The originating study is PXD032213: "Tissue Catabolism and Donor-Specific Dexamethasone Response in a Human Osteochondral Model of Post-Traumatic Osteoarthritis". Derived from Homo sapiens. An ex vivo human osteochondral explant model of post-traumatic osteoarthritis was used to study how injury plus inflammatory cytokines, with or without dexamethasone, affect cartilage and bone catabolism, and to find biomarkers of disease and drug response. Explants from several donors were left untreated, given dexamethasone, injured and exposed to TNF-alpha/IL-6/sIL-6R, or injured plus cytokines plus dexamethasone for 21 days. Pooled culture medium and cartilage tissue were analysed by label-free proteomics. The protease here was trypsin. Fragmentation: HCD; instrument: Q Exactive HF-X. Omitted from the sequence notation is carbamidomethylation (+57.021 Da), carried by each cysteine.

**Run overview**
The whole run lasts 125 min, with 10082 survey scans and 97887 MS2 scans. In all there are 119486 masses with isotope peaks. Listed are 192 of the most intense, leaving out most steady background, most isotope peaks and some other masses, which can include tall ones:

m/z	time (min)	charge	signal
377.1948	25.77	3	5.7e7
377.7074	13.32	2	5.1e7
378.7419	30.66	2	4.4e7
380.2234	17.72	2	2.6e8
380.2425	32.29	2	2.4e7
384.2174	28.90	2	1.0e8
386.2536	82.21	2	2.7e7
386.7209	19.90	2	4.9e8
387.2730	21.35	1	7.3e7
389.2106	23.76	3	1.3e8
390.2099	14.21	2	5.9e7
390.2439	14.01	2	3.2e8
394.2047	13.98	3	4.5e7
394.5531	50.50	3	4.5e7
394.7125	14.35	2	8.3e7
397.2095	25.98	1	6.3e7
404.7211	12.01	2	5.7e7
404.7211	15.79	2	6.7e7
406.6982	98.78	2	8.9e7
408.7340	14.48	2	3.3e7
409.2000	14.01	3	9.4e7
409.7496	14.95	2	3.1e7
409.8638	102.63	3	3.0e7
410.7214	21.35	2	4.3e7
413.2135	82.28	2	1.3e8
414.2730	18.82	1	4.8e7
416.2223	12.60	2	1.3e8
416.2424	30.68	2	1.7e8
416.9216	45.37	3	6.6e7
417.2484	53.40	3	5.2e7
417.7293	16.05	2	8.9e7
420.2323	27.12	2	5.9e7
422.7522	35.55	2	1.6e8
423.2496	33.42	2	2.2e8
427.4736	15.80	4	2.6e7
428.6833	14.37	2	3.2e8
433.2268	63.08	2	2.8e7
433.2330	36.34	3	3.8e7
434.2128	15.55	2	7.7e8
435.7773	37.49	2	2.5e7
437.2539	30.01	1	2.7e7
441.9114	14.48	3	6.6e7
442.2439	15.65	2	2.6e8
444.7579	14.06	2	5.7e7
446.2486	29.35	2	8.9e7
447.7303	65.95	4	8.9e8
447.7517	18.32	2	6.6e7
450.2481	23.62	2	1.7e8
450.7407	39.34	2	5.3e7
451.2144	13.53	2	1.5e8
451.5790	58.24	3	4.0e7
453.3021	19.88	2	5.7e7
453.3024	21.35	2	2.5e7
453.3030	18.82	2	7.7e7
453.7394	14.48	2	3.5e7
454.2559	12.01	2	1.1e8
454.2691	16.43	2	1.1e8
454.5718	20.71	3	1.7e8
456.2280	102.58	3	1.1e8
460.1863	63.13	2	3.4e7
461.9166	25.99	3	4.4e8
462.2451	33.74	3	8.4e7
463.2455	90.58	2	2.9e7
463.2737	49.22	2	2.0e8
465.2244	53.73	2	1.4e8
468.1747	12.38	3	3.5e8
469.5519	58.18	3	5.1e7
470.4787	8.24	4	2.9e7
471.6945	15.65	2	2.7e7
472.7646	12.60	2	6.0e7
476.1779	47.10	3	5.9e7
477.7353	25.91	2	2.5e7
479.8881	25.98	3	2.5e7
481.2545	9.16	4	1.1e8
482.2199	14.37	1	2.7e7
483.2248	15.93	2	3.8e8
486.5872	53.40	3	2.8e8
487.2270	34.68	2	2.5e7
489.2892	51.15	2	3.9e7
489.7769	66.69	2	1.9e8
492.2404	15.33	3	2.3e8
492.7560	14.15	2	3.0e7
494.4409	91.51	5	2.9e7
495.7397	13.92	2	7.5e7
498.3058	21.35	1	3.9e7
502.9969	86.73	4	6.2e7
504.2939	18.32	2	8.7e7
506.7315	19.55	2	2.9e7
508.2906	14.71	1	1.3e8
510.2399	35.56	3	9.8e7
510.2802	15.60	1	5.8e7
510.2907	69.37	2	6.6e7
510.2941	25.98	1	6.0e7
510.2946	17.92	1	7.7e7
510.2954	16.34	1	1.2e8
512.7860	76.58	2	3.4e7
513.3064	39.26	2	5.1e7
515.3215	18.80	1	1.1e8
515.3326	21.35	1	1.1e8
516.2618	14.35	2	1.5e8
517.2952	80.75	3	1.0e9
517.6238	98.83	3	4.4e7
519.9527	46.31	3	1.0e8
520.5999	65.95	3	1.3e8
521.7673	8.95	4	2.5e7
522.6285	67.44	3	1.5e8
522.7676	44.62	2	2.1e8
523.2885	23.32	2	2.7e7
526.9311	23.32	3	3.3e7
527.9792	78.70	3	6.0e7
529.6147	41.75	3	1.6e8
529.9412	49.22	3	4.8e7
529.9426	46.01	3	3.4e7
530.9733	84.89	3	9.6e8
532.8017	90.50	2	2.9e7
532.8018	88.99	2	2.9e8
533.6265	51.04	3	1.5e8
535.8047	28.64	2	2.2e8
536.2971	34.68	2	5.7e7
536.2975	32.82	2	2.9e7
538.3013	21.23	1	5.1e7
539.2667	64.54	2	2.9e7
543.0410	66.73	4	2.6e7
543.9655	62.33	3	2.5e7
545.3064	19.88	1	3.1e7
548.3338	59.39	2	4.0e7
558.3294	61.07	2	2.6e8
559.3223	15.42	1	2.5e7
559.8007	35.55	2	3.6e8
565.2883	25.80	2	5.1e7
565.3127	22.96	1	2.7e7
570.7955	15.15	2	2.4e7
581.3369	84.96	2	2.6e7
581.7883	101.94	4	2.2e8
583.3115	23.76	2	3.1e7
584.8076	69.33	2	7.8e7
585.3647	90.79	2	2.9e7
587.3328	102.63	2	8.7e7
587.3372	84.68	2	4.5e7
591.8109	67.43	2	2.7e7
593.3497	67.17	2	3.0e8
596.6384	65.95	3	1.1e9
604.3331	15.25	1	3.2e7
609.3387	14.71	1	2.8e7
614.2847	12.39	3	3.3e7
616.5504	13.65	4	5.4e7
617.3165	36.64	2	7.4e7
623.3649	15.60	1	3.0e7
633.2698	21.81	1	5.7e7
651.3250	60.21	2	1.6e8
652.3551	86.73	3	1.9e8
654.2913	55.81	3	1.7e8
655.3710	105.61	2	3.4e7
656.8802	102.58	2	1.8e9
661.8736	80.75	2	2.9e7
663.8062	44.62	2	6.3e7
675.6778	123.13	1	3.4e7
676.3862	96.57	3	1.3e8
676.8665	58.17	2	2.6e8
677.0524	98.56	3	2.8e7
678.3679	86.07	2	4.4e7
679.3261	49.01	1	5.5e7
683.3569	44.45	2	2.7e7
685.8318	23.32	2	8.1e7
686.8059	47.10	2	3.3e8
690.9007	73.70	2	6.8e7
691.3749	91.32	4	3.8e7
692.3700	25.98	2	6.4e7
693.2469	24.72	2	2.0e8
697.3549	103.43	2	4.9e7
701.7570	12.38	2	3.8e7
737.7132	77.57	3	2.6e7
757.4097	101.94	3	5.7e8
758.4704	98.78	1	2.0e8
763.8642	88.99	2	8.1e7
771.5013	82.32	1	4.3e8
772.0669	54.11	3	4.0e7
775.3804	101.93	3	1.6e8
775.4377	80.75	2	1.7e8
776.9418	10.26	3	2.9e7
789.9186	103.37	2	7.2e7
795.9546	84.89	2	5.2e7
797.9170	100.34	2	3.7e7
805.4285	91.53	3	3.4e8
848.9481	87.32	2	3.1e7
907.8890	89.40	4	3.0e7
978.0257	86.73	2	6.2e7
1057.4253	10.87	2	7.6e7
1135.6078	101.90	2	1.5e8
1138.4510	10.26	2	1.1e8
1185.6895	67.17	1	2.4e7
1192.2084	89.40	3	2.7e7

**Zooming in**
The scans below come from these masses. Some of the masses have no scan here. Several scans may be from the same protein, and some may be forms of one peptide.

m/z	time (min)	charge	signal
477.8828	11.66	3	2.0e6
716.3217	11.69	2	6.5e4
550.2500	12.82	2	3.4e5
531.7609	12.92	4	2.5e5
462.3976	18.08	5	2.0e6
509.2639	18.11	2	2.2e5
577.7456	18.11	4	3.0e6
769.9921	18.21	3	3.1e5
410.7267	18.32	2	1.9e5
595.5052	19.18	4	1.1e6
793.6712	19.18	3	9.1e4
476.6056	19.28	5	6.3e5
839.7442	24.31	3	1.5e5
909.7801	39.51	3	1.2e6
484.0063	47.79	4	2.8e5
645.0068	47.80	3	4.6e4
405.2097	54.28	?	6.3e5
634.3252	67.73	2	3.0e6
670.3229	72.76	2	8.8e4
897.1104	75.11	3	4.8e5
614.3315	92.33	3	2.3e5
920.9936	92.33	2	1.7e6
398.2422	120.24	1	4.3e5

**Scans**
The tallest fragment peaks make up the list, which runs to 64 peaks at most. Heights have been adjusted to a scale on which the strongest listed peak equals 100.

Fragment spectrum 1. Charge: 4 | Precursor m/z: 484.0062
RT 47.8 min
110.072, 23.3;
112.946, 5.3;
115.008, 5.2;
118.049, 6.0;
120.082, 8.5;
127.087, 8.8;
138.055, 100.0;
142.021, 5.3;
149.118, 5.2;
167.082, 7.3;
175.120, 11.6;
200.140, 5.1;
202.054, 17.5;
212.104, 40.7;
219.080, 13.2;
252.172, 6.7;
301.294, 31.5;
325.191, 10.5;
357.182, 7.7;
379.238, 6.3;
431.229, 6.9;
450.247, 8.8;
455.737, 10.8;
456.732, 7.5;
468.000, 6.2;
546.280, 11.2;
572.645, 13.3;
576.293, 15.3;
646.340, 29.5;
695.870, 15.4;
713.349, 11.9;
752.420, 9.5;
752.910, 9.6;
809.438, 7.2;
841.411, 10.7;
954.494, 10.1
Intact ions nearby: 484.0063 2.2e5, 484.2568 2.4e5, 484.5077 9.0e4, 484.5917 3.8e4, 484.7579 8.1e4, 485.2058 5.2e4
Ranked matches:
1) AM[Oxidation]PNLVSLHLQHCQIR (confident)
From: Chondroadherin (CHAD, O15335)
Ion assignments: {"imm H": 110.072, "y1": 175.120, "b2": 219.080, "y5++": 357.182, "y10+++": 431.229, "y8++": 546.280, "y4": 576.293, "y10++": 646.340, "y11++": 695.870, "y5": 713.349, "y12++": 752.420, "y13++": 809.438, "y6": 841.411, "y7": 954.494}

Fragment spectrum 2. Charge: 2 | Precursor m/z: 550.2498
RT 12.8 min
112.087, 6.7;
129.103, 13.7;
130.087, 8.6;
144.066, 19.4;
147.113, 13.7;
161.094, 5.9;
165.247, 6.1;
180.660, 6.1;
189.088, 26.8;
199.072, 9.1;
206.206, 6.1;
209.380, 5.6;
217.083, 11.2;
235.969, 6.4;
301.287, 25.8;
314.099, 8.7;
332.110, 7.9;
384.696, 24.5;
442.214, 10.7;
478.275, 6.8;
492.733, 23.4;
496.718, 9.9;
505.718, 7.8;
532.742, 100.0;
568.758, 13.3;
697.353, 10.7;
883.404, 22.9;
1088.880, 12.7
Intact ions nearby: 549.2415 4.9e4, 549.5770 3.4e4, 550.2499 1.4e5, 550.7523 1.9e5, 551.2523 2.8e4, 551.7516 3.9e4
Ranked matches:
1) DTDAFRSCK (confident)
From: Chondroadherin (CHAD, O15335)
Ion assignments: {"imm R-NH3": 112.087, "y1-H2O": 129.103, "y1-NH3": 130.087, "y1": 147.113, "a2": 189.088, "b2-H2O": 199.072, "b2": 217.083, "b3-H2O": 314.099, "b3": 332.110, "y6++": 384.696, "y7++": 442.214, "y8++": 492.733, "y5": 697.353, "y7": 883.404}

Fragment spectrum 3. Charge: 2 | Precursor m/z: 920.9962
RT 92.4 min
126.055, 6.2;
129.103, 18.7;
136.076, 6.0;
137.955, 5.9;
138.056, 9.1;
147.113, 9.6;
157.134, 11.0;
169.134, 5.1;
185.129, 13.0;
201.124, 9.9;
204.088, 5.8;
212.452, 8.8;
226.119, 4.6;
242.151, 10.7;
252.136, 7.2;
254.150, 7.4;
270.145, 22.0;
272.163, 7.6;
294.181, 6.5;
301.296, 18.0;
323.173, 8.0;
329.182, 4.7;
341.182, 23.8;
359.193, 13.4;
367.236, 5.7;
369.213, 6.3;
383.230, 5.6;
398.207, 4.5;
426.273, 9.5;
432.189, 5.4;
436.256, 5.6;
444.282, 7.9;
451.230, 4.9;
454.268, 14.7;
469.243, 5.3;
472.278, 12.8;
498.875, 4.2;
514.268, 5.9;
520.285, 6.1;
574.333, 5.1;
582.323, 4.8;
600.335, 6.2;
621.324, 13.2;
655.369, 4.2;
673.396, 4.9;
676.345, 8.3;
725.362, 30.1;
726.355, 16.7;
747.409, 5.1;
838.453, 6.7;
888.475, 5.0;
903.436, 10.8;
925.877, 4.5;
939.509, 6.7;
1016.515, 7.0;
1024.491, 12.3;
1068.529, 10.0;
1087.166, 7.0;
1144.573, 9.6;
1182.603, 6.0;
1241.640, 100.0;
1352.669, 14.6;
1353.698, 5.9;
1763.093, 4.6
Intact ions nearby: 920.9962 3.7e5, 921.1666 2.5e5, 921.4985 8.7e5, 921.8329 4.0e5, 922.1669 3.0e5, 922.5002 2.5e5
Ranked matches:
1) ALSSLQPGALDDVENLAK (confident)
From: Chondroadherin (CHAD, O15335)
Ion assignments: {"y1-H2O": 129.103, "y1": 147.113, "a2": 157.134, "b2": 185.129, "y2-NH3": 201.124, "internal QP": 226.119, "internal LQ": 242.151, "b3-H2O": 254.150, "b3": 272.163, "internal SLQ": 329.182, "b4-H2O": 341.182, "b4": 359.193, "a5": 444.282, "b5-H2O": 454.268, "b5": 472.278, "b6-H2O": 582.323, "b6": 600.335, "y12++": 621.324, "y6": 673.396, "y13-H2O++": 676.345, "y8": 903.436, "y12": 1241.640, "y13-NH3": 1352.669}

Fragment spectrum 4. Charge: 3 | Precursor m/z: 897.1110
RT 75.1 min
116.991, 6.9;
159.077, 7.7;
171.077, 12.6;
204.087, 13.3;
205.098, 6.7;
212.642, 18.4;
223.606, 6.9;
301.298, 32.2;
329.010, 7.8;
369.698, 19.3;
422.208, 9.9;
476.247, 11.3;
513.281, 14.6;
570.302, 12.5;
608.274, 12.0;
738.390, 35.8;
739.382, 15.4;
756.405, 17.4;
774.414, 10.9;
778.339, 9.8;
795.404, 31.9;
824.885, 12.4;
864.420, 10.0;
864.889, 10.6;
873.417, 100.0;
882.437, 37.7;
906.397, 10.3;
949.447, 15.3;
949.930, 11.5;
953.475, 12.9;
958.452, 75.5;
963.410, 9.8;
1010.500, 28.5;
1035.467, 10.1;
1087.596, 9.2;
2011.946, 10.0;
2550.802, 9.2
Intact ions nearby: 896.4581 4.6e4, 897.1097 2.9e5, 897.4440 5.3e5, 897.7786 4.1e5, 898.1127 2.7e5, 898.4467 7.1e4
Ranked matches:
1) GFTGLQGLP[Oxidation]GPPGPSGDQGASGPAGPSGPR (possible)
From: Collagen alpha-1(II) chain (COL2A1, P02458), if the peptide is right
Ion assignments: {"internal TG": 159.077, "internal P[Oxidation]G": 171.077, "b2": 205.098, "y8++": 369.698, "b5": 476.247, "y5": 513.281, "y6": 570.302, "y8": 738.390, "b8-H2O": 756.405, "b8": 774.414, "y9": 795.404, "y19++": 824.885, "y10-H2O": 864.420, "y20-NH3++": 864.889, "y20++": 873.417, "y10": 882.437, "y22-H2O++": 949.447, "y22-NH3++": 949.930, "y11": 953.475, "y22++": 958.452, "y12": 1010.500, "y23-NH3": 2011.946}

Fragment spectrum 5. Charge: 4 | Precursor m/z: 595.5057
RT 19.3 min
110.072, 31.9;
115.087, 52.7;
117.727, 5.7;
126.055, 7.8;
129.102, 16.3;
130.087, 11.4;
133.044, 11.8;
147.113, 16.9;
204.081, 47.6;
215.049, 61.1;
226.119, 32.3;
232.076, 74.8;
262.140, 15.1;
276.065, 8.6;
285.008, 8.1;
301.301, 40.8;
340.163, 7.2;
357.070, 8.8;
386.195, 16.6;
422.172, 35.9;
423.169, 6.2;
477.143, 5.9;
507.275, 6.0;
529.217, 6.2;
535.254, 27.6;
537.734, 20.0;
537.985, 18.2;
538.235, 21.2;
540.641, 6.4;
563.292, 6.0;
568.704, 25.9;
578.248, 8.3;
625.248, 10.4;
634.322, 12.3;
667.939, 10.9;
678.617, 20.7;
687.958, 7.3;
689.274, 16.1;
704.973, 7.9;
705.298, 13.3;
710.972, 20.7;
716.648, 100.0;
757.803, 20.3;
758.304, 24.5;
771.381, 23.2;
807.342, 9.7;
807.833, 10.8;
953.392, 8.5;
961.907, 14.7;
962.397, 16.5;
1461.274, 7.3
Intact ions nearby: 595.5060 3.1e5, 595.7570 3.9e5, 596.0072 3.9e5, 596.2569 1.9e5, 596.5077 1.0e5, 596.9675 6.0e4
Ranked matches:
1) ACPQNCHCHSDLQHVICDK (probable)
From: Chondroadherin (CHAD, O15335)
Ion assignments: {"imm H": 110.072, "y1-H2O": 129.102, "y1-NH3": 130.087, "imm C(cam)": 133.044, "y1": 147.113, "a2": 204.081, "internal PQ": 226.119, "b2": 232.076, "y2": 262.140, "internal CD": 276.065, "internal PQN": 340.163, "y6++": 386.195, "y3": 422.172, "y4": 535.254, "y17++++": 537.734, "y17++++ isotope": 537.985, "y17++++ 2nd isotope": 538.235, "y5": 634.322, "y17+++": 716.648, "y6": 771.381, "y15-NH3++": 953.392, "y15++": 961.907}

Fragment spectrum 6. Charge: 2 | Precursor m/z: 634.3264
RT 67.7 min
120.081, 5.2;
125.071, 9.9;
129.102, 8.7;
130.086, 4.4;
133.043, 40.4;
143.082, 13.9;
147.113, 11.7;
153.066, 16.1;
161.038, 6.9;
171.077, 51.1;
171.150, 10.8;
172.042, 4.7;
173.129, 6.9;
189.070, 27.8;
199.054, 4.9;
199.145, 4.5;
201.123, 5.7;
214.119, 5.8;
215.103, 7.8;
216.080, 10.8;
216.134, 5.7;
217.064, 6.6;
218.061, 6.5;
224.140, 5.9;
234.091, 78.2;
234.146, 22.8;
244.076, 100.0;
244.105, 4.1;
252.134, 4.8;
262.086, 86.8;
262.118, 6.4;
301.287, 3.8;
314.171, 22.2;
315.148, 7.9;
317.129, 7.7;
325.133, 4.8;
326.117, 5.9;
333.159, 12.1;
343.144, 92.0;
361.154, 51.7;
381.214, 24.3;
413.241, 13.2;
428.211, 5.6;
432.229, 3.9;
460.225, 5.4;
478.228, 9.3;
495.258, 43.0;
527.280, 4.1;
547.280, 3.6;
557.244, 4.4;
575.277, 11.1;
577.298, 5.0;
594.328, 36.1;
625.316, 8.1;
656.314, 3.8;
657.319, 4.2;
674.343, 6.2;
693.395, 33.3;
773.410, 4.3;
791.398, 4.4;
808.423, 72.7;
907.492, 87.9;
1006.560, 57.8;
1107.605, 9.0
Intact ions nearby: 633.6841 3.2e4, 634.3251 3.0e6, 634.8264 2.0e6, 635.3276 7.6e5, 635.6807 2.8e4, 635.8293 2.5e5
Ranked matches:
1) CLSVINLM[Oxidation]SSK (confident)
From: Cyclin-dependent kinase 5 activator 1 (CDK5R1, Q15078)
Ion assignments: {"y1-H2O": 129.102, "y1-NH3": 130.086, "a1": 133.043, "y1": 147.113, "y2-H2O": 216.134, "y2": 234.146, "a3": 333.159, "b3-H2O": 343.144, "b3": 361.154, "a4": 432.229, "b4": 460.225, "p-H2O++": 625.316, "y7-NH3": 791.398, "y7": 808.423, "y8": 907.492, "y10": 1107.605}

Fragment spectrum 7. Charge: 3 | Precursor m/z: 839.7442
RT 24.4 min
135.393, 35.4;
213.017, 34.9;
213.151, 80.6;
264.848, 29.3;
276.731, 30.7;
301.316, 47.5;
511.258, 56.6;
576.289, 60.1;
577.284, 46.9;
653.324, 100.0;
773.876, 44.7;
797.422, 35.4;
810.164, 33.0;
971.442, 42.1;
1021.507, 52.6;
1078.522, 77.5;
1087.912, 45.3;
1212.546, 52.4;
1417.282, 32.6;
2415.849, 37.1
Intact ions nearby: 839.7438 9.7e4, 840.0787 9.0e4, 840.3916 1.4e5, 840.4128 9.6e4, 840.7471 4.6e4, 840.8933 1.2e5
Ranked matches:
1) GDRGETGAVGAP[Oxidation]GAPGPP[Oxidation]GSP[Oxidation]GPAGPTGK (unlikely)
From: Collagen alpha-1(II) chain (COL2A1, P02458), if the peptide is right
Ion assignments: {"y13++": 576.289, "y15++": 653.324, "y18++": 773.876, "y9": 797.422, "b11": 971.442, "b14": 1212.546}

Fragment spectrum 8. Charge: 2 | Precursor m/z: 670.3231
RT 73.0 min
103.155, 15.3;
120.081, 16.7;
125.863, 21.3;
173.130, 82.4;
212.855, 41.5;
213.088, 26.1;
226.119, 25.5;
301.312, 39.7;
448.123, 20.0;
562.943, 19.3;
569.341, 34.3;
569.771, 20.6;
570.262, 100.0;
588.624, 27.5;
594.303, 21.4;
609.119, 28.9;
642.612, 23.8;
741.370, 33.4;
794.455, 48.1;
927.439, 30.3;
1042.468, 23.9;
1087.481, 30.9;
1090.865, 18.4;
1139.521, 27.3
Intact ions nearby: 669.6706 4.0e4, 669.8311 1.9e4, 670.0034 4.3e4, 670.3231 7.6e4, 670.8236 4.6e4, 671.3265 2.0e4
Ranked matches:
1) SIPDN[Deamidated]AFQSFGR (probable)
From: Chondroadherin (CHAD, O15335)
Ion assignments: {"imm F": 120.081, "a2": 173.130, "internal PD": 213.088, "y10++": 570.262, "y5": 594.303, "y6": 741.370, "y8": 927.439, "y9": 1042.468, "y10": 1139.521}

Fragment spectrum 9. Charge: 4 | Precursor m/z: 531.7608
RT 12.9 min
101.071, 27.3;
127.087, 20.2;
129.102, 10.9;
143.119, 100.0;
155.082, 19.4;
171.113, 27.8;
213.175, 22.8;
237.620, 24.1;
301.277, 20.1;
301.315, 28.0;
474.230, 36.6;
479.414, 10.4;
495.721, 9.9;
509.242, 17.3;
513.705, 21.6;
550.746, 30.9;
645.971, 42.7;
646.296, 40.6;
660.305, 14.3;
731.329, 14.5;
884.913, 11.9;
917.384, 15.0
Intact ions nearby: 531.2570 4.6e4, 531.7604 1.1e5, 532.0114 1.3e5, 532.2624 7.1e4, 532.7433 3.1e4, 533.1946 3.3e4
Ranked matches:
1) GIQGPQGP[Oxidation]RGDKGEAGEP[Oxidation]GER (unlikely)
2) GIQGP[Oxidation]QGPRGDKGEAGEP[Oxidation]GER (unlikely)
Positional isomers that this scan does not fully resolve.
From: Collagen alpha-1(II) chain (COL2A1, P02458), if the peptide is right
Ion assignments, taking the likeliest candidate: {"imm Q": 101.071, "internal GP-CO": 127.087, "a2": 143.119, "internal GP": 155.082, "b2": 171.113, "y4++": 237.620, "y4": 474.230, "y6": 660.305, "y7": 731.329, "y17++": 884.913, "y9": 917.384}

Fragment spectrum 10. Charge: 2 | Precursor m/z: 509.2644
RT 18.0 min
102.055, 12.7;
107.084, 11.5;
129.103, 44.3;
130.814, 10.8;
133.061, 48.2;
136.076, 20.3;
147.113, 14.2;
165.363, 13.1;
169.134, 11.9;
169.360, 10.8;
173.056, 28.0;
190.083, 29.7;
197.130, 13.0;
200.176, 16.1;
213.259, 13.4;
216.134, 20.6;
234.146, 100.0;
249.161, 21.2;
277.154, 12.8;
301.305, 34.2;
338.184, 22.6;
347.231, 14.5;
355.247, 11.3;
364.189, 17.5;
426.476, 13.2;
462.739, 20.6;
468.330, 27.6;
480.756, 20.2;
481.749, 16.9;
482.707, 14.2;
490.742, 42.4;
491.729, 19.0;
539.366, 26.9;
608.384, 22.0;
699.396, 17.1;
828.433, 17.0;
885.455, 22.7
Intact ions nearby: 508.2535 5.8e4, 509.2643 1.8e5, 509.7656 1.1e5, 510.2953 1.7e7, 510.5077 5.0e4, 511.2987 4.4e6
Ranked matches:
1) RVVIACEGN (confident)
From: Ribonuclease 4 (RNASE4, P34096)
Ion assignments: {"imm E": 102.055, "y1": 133.061, "y2-NH3": 173.056, "y2": 190.083, "b3": 355.247, "b4": 468.330, "b5": 539.366, "b6": 699.396, "b7": 828.433, "b8": 885.455}

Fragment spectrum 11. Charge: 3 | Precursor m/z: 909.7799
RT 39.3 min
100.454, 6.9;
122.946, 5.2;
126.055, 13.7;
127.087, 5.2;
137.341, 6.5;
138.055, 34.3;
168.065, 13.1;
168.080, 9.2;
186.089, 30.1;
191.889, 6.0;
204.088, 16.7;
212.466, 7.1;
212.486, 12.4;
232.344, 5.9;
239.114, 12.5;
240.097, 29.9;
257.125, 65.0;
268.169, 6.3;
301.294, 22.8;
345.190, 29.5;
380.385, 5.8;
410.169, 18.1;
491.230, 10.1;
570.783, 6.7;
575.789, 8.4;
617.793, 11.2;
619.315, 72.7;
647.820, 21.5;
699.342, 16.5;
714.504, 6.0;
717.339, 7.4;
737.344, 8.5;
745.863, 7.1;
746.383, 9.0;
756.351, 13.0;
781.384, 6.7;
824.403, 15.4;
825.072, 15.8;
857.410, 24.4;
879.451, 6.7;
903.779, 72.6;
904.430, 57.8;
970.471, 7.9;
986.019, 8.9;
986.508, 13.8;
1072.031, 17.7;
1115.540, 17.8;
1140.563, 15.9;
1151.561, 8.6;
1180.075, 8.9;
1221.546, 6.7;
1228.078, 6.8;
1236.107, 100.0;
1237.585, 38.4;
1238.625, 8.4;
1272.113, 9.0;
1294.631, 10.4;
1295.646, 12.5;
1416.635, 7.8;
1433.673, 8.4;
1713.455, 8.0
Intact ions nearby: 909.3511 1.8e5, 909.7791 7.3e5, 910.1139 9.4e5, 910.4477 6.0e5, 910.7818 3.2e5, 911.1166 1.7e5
Ranked matches:
1) QGAP[Oxidation]GASGDRGPP[Oxidation]GPVGPP[Oxidation]GLTGPAGEP[Oxidation]GR (unlikely)
2) QGAP[Oxidation]GASGDRGPPGP[Oxidation]VGPP[Oxidation]GLTGPAGEP[Oxidation]GR (unlikely)
Positional isomers that this scan does not fully resolve.
From: Collagen alpha-1(II) chain (COL2A1, P02458), if the peptide is right
Ion assignments, taking the likeliest candidate: {"b2-H2O": 168.080, "b2": 186.089, "b3-H2O": 239.114, "b3-NH3": 240.097, "b3": 257.125, "y3": 345.190, "b5-NH3": 410.169, "y12++": 570.783, "y13++": 619.315, "y14++": 647.820, "y7": 699.342, "b16++": 717.339, "b17-NH3++": 737.344, "b17++": 745.863, "y8": 756.351, "y27+++": 824.403, "y9": 857.410, "y19++": 879.451, "p-H2O+++": 903.779, "y21++": 986.019, "y23++": 1072.031, "y24++": 1115.540, "y12": 1140.563, "y27++": 1236.107, "y14": 1294.631, "b16-NH3": 1416.635, "b16": 1433.673}

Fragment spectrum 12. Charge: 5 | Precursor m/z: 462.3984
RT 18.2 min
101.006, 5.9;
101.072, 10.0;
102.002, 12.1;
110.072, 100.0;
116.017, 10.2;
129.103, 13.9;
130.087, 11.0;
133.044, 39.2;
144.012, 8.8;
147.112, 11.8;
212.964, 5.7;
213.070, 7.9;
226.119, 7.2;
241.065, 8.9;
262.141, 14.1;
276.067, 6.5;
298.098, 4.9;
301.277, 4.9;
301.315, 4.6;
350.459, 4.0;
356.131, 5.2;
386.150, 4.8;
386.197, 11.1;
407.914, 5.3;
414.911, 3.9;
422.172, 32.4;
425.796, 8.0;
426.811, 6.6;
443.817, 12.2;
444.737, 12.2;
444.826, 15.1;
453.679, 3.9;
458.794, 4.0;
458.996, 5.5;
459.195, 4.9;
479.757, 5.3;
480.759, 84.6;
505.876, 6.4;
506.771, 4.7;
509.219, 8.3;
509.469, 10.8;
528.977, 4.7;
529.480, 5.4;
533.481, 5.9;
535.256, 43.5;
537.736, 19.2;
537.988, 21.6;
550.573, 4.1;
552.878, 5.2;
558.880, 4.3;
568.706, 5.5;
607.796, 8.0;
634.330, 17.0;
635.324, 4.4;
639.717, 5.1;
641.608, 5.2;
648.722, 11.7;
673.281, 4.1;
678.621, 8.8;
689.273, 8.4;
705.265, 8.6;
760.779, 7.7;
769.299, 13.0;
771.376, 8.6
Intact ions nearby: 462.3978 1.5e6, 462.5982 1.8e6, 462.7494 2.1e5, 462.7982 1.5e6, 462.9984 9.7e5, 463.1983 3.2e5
Relative to scan 5, the neutral mass is about 71.04 Da lighter. Shared peaks include scan 5's y1, y2, y3, y4, y5, y6 and y6++.
Ranked matches:
1) CPQNCHCHSDLQHVICDK (confident)
From: Chondroadherin (CHAD, O15335)
Ion assignments: {"imm Q": 101.072, "imm H": 110.072, "y1-H2O": 129.103, "y1-NH3": 130.087, "a1": 133.044, "y1": 147.112, "internal PQ": 226.119, "y2": 262.141, "internal CD": 276.067, "internal CH": 298.098, "b3": 386.150, "y6++": 386.197, "y3": 422.172, "p-H2O^5": 458.794, "p-NH3^5": 458.996, "p-NH3^5 isotope": 459.195, "y8++": 506.771, "y4": 535.256, "b13+++": 558.880, "y10++": 607.796, "y5": 634.330, "b10-H2O++": 639.717, "y15+++": 641.608, "b10++": 648.722, "b11++": 705.265, "b12-NH3++": 760.779, "b12++": 769.299, "y6": 771.376}

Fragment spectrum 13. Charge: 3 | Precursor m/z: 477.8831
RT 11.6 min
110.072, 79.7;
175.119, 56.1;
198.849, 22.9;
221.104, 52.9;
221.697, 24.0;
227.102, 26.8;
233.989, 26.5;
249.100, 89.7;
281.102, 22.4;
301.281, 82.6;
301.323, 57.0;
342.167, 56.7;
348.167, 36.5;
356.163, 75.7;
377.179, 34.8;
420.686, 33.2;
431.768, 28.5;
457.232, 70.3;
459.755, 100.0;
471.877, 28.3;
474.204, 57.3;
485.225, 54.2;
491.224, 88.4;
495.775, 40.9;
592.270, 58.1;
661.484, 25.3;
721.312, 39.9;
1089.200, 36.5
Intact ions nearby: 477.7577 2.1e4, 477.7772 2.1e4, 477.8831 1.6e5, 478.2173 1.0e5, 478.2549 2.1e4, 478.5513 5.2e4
Ranked matches:
1) [Gln->pyro-Glu]-QHVHPEETGGSDR (confident)
From: Ribonuclease 4 (RNASE4, P34096)
Ion assignments: {"imm H": 110.072, "y1": 175.119, "a2": 221.104, "internal PE": 227.102, "b2": 249.100, "b3": 348.167, "b6++": 356.163, "y3": 377.179, "b7++": 420.686, "a4": 457.232, "p-H2O+++": 471.877, "y9++": 474.204, "b4": 485.225, "y5": 491.224, "y6": 592.270, "y7": 721.312}

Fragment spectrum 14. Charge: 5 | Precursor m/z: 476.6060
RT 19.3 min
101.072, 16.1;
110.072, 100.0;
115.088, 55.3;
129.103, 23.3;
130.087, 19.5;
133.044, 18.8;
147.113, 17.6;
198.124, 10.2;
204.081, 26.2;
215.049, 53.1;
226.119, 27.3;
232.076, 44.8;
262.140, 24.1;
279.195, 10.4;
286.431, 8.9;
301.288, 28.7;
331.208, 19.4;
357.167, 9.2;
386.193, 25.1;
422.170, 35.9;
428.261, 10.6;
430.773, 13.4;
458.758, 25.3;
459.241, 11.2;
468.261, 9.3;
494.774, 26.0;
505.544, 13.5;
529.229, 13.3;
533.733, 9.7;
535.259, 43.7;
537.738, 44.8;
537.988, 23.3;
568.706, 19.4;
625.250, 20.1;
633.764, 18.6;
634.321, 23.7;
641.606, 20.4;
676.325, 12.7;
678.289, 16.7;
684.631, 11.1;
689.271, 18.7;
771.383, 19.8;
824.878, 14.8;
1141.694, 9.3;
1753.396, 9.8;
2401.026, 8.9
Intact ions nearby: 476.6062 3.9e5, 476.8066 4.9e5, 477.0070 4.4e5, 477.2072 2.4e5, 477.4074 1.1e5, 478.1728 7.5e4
The same neutral mass as scan 5, in a different charge state and at about the same time. Shared peaks include that scan's b2, y1, y2, y3, y4, y5, y6 and y6++.
Ranked matches:
1) ACPQNCHCHSDLQHVICDK (confident)
From: Chondroadherin (CHAD, O15335)
Ion assignments: {"imm Q": 101.072, "imm H": 110.072, "y1-H2O": 129.103, "y1-NH3": 130.087, "imm C(cam)": 133.044, "y1": 147.113, "internal PQ-CO": 198.124, "a2": 204.081, "internal PQ": 226.119, "b2": 232.076, "y2": 262.140, "y6++": 386.193, "y3": 422.170, "y4": 535.259, "y5": 634.321, "y15+++": 641.606, "y11++": 676.325, "y6": 771.383, "y13++": 824.878}

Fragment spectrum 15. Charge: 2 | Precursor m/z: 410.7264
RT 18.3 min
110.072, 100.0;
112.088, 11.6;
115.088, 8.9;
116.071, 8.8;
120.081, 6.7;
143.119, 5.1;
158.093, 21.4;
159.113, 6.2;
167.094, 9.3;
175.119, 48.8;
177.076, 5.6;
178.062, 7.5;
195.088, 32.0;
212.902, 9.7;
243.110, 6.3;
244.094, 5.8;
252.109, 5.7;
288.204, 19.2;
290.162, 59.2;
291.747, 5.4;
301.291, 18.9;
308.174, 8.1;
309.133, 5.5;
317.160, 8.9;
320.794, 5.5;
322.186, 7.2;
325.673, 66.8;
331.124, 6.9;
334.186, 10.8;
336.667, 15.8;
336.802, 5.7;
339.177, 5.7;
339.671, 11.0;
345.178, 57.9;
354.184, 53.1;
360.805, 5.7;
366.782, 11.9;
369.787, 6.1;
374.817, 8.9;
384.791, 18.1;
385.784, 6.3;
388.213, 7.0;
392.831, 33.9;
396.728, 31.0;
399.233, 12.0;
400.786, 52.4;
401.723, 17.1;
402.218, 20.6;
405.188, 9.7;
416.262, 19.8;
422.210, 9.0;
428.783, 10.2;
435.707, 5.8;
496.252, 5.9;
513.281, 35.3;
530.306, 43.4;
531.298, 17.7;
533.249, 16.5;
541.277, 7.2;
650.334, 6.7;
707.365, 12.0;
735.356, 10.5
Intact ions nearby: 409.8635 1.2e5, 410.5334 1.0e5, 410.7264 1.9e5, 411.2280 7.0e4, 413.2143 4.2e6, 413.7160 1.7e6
Ranked matches:
1) HVAN[Ammonia-loss]QLR (possible)
From: Guanylate cyclase soluble subunit beta-2 (GUCY1B2, O75343), if the peptide is right
Ion assignments: {"imm H": 110.072, "imm R-NH3": 112.088, "y1-NH3": 158.093, "y1": 175.119, "y2": 288.204, "b3-H2O": 290.162, "b3": 308.174, "y3-NH3": 399.233, "p-H2O++": 401.723, "p-NH3++": 402.218, "b4": 405.188, "y3": 416.262, "y4-NH3": 496.252, "y4": 513.281, "b5": 533.249}

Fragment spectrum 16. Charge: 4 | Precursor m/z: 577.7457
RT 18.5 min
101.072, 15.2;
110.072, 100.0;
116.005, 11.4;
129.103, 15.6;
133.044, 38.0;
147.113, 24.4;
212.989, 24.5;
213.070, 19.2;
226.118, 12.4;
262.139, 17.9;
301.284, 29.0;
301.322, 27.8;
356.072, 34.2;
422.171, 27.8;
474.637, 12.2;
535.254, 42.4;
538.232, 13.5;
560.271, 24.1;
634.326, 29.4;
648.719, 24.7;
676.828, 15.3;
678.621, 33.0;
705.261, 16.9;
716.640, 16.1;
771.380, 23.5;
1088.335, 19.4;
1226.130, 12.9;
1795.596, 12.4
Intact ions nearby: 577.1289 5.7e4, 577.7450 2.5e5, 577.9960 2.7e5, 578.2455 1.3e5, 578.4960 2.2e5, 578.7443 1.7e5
The same neutral mass as scan 12, in a different charge state and at about the same time. Recurring here: scan 12's b10++, b11++, y1, y2, y3, y4, y5 and y6.
Ranked matches:
1) CPQNCHCHSDLQHVICDK (confident)
From: Chondroadherin (CHAD, O15335)
Ion assignments: {"imm Q": 101.072, "imm H": 110.072, "y1-H2O": 129.103, "a1": 133.044, "y1": 147.113, "internal PQ": 226.118, "y2": 262.139, "y3": 422.171, "y4": 535.254, "y5": 634.326, "b10++": 648.719, "b11++": 705.261, "y17+++": 716.640, "y6": 771.380}

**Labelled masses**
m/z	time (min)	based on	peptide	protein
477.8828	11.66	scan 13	[Gln->pyro-Glu]-QHVHPEETGGSDR	RNASE4
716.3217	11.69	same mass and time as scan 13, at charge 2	[Gln->pyro-Glu]-QHVHPEETGGSDR	RNASE4
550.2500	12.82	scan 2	DTDAFRSCK	CHAD
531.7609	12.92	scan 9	GIQGPQGP[Oxidation]RGDKGEAGEP[Oxidation]GER (only a guess)	COL2A1, if the peptide is right
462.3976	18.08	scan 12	CPQNCHCHSDLQHVICDK	CHAD
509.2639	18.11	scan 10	RVVIACEGN	RNASE4
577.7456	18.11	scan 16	CPQNCHCHSDLQHVICDK	CHAD
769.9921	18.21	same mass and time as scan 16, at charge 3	CPQNCHCHSDLQHVICDK	CHAD
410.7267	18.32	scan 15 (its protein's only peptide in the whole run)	HVAN[Ammonia-loss]QLR (only a guess)	GUCY1B2, if the peptide is right (rests on one peptide)
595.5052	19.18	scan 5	ACPQNCHCHSDLQHVICDK	CHAD
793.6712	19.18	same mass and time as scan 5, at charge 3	ACPQNCHCHSDLQHVICDK	CHAD
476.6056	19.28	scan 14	ACPQNCHCHSDLQHVICDK	CHAD
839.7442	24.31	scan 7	GDRGETGAVGAP[Oxidation]GAPGPP[Oxidation]GSP[Oxidation]GPAGPTGK (only a guess)	COL2A1, if the peptide is right
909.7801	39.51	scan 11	QGAP[Oxidation]GASGDRGPP[Oxidation]GPVGPP[Oxidation]GLTGPAGEP[Oxidation]GR (only a guess)	COL2A1, if the peptide is right
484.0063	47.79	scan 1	AM[Oxidation]PNLVSLHLQHCQIR	CHAD
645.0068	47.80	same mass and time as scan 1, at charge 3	AM[Oxidation]PNLVSLHLQHCQIR	CHAD
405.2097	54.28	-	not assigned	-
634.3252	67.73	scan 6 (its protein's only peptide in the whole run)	CLSVINLM[Oxidation]SSK	CDK5R1 (rests on one peptide)
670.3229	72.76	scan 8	SIPDN[Deamidated]AFQSFGR	CHAD
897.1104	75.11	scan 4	GFTGLQGLP[Oxidation]GPPGPSGDQGASGPAGPSGPR (only a guess)	COL2A1, if the peptide is right
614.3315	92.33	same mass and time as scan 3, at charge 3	ALSSLQPGALDDVENLAK	CHAD
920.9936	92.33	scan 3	ALSSLQPGALDDVENLAK	CHAD
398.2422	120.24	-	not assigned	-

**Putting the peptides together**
- Scans 1, 2, 3, 5, 8, 12, 14 and 16: 6 peptides of Chondroadherin (CHAD, O15335). These scans cover residues 22-40, 73-88, 182-199, 233-244 and 339-347 of its 359 residues.
- Scans 10 and 13: 2 peptides of Ribonuclease 4 (RNASE4, P34096). These scans cover residues 39-51 and 130-138 of its 147 residues.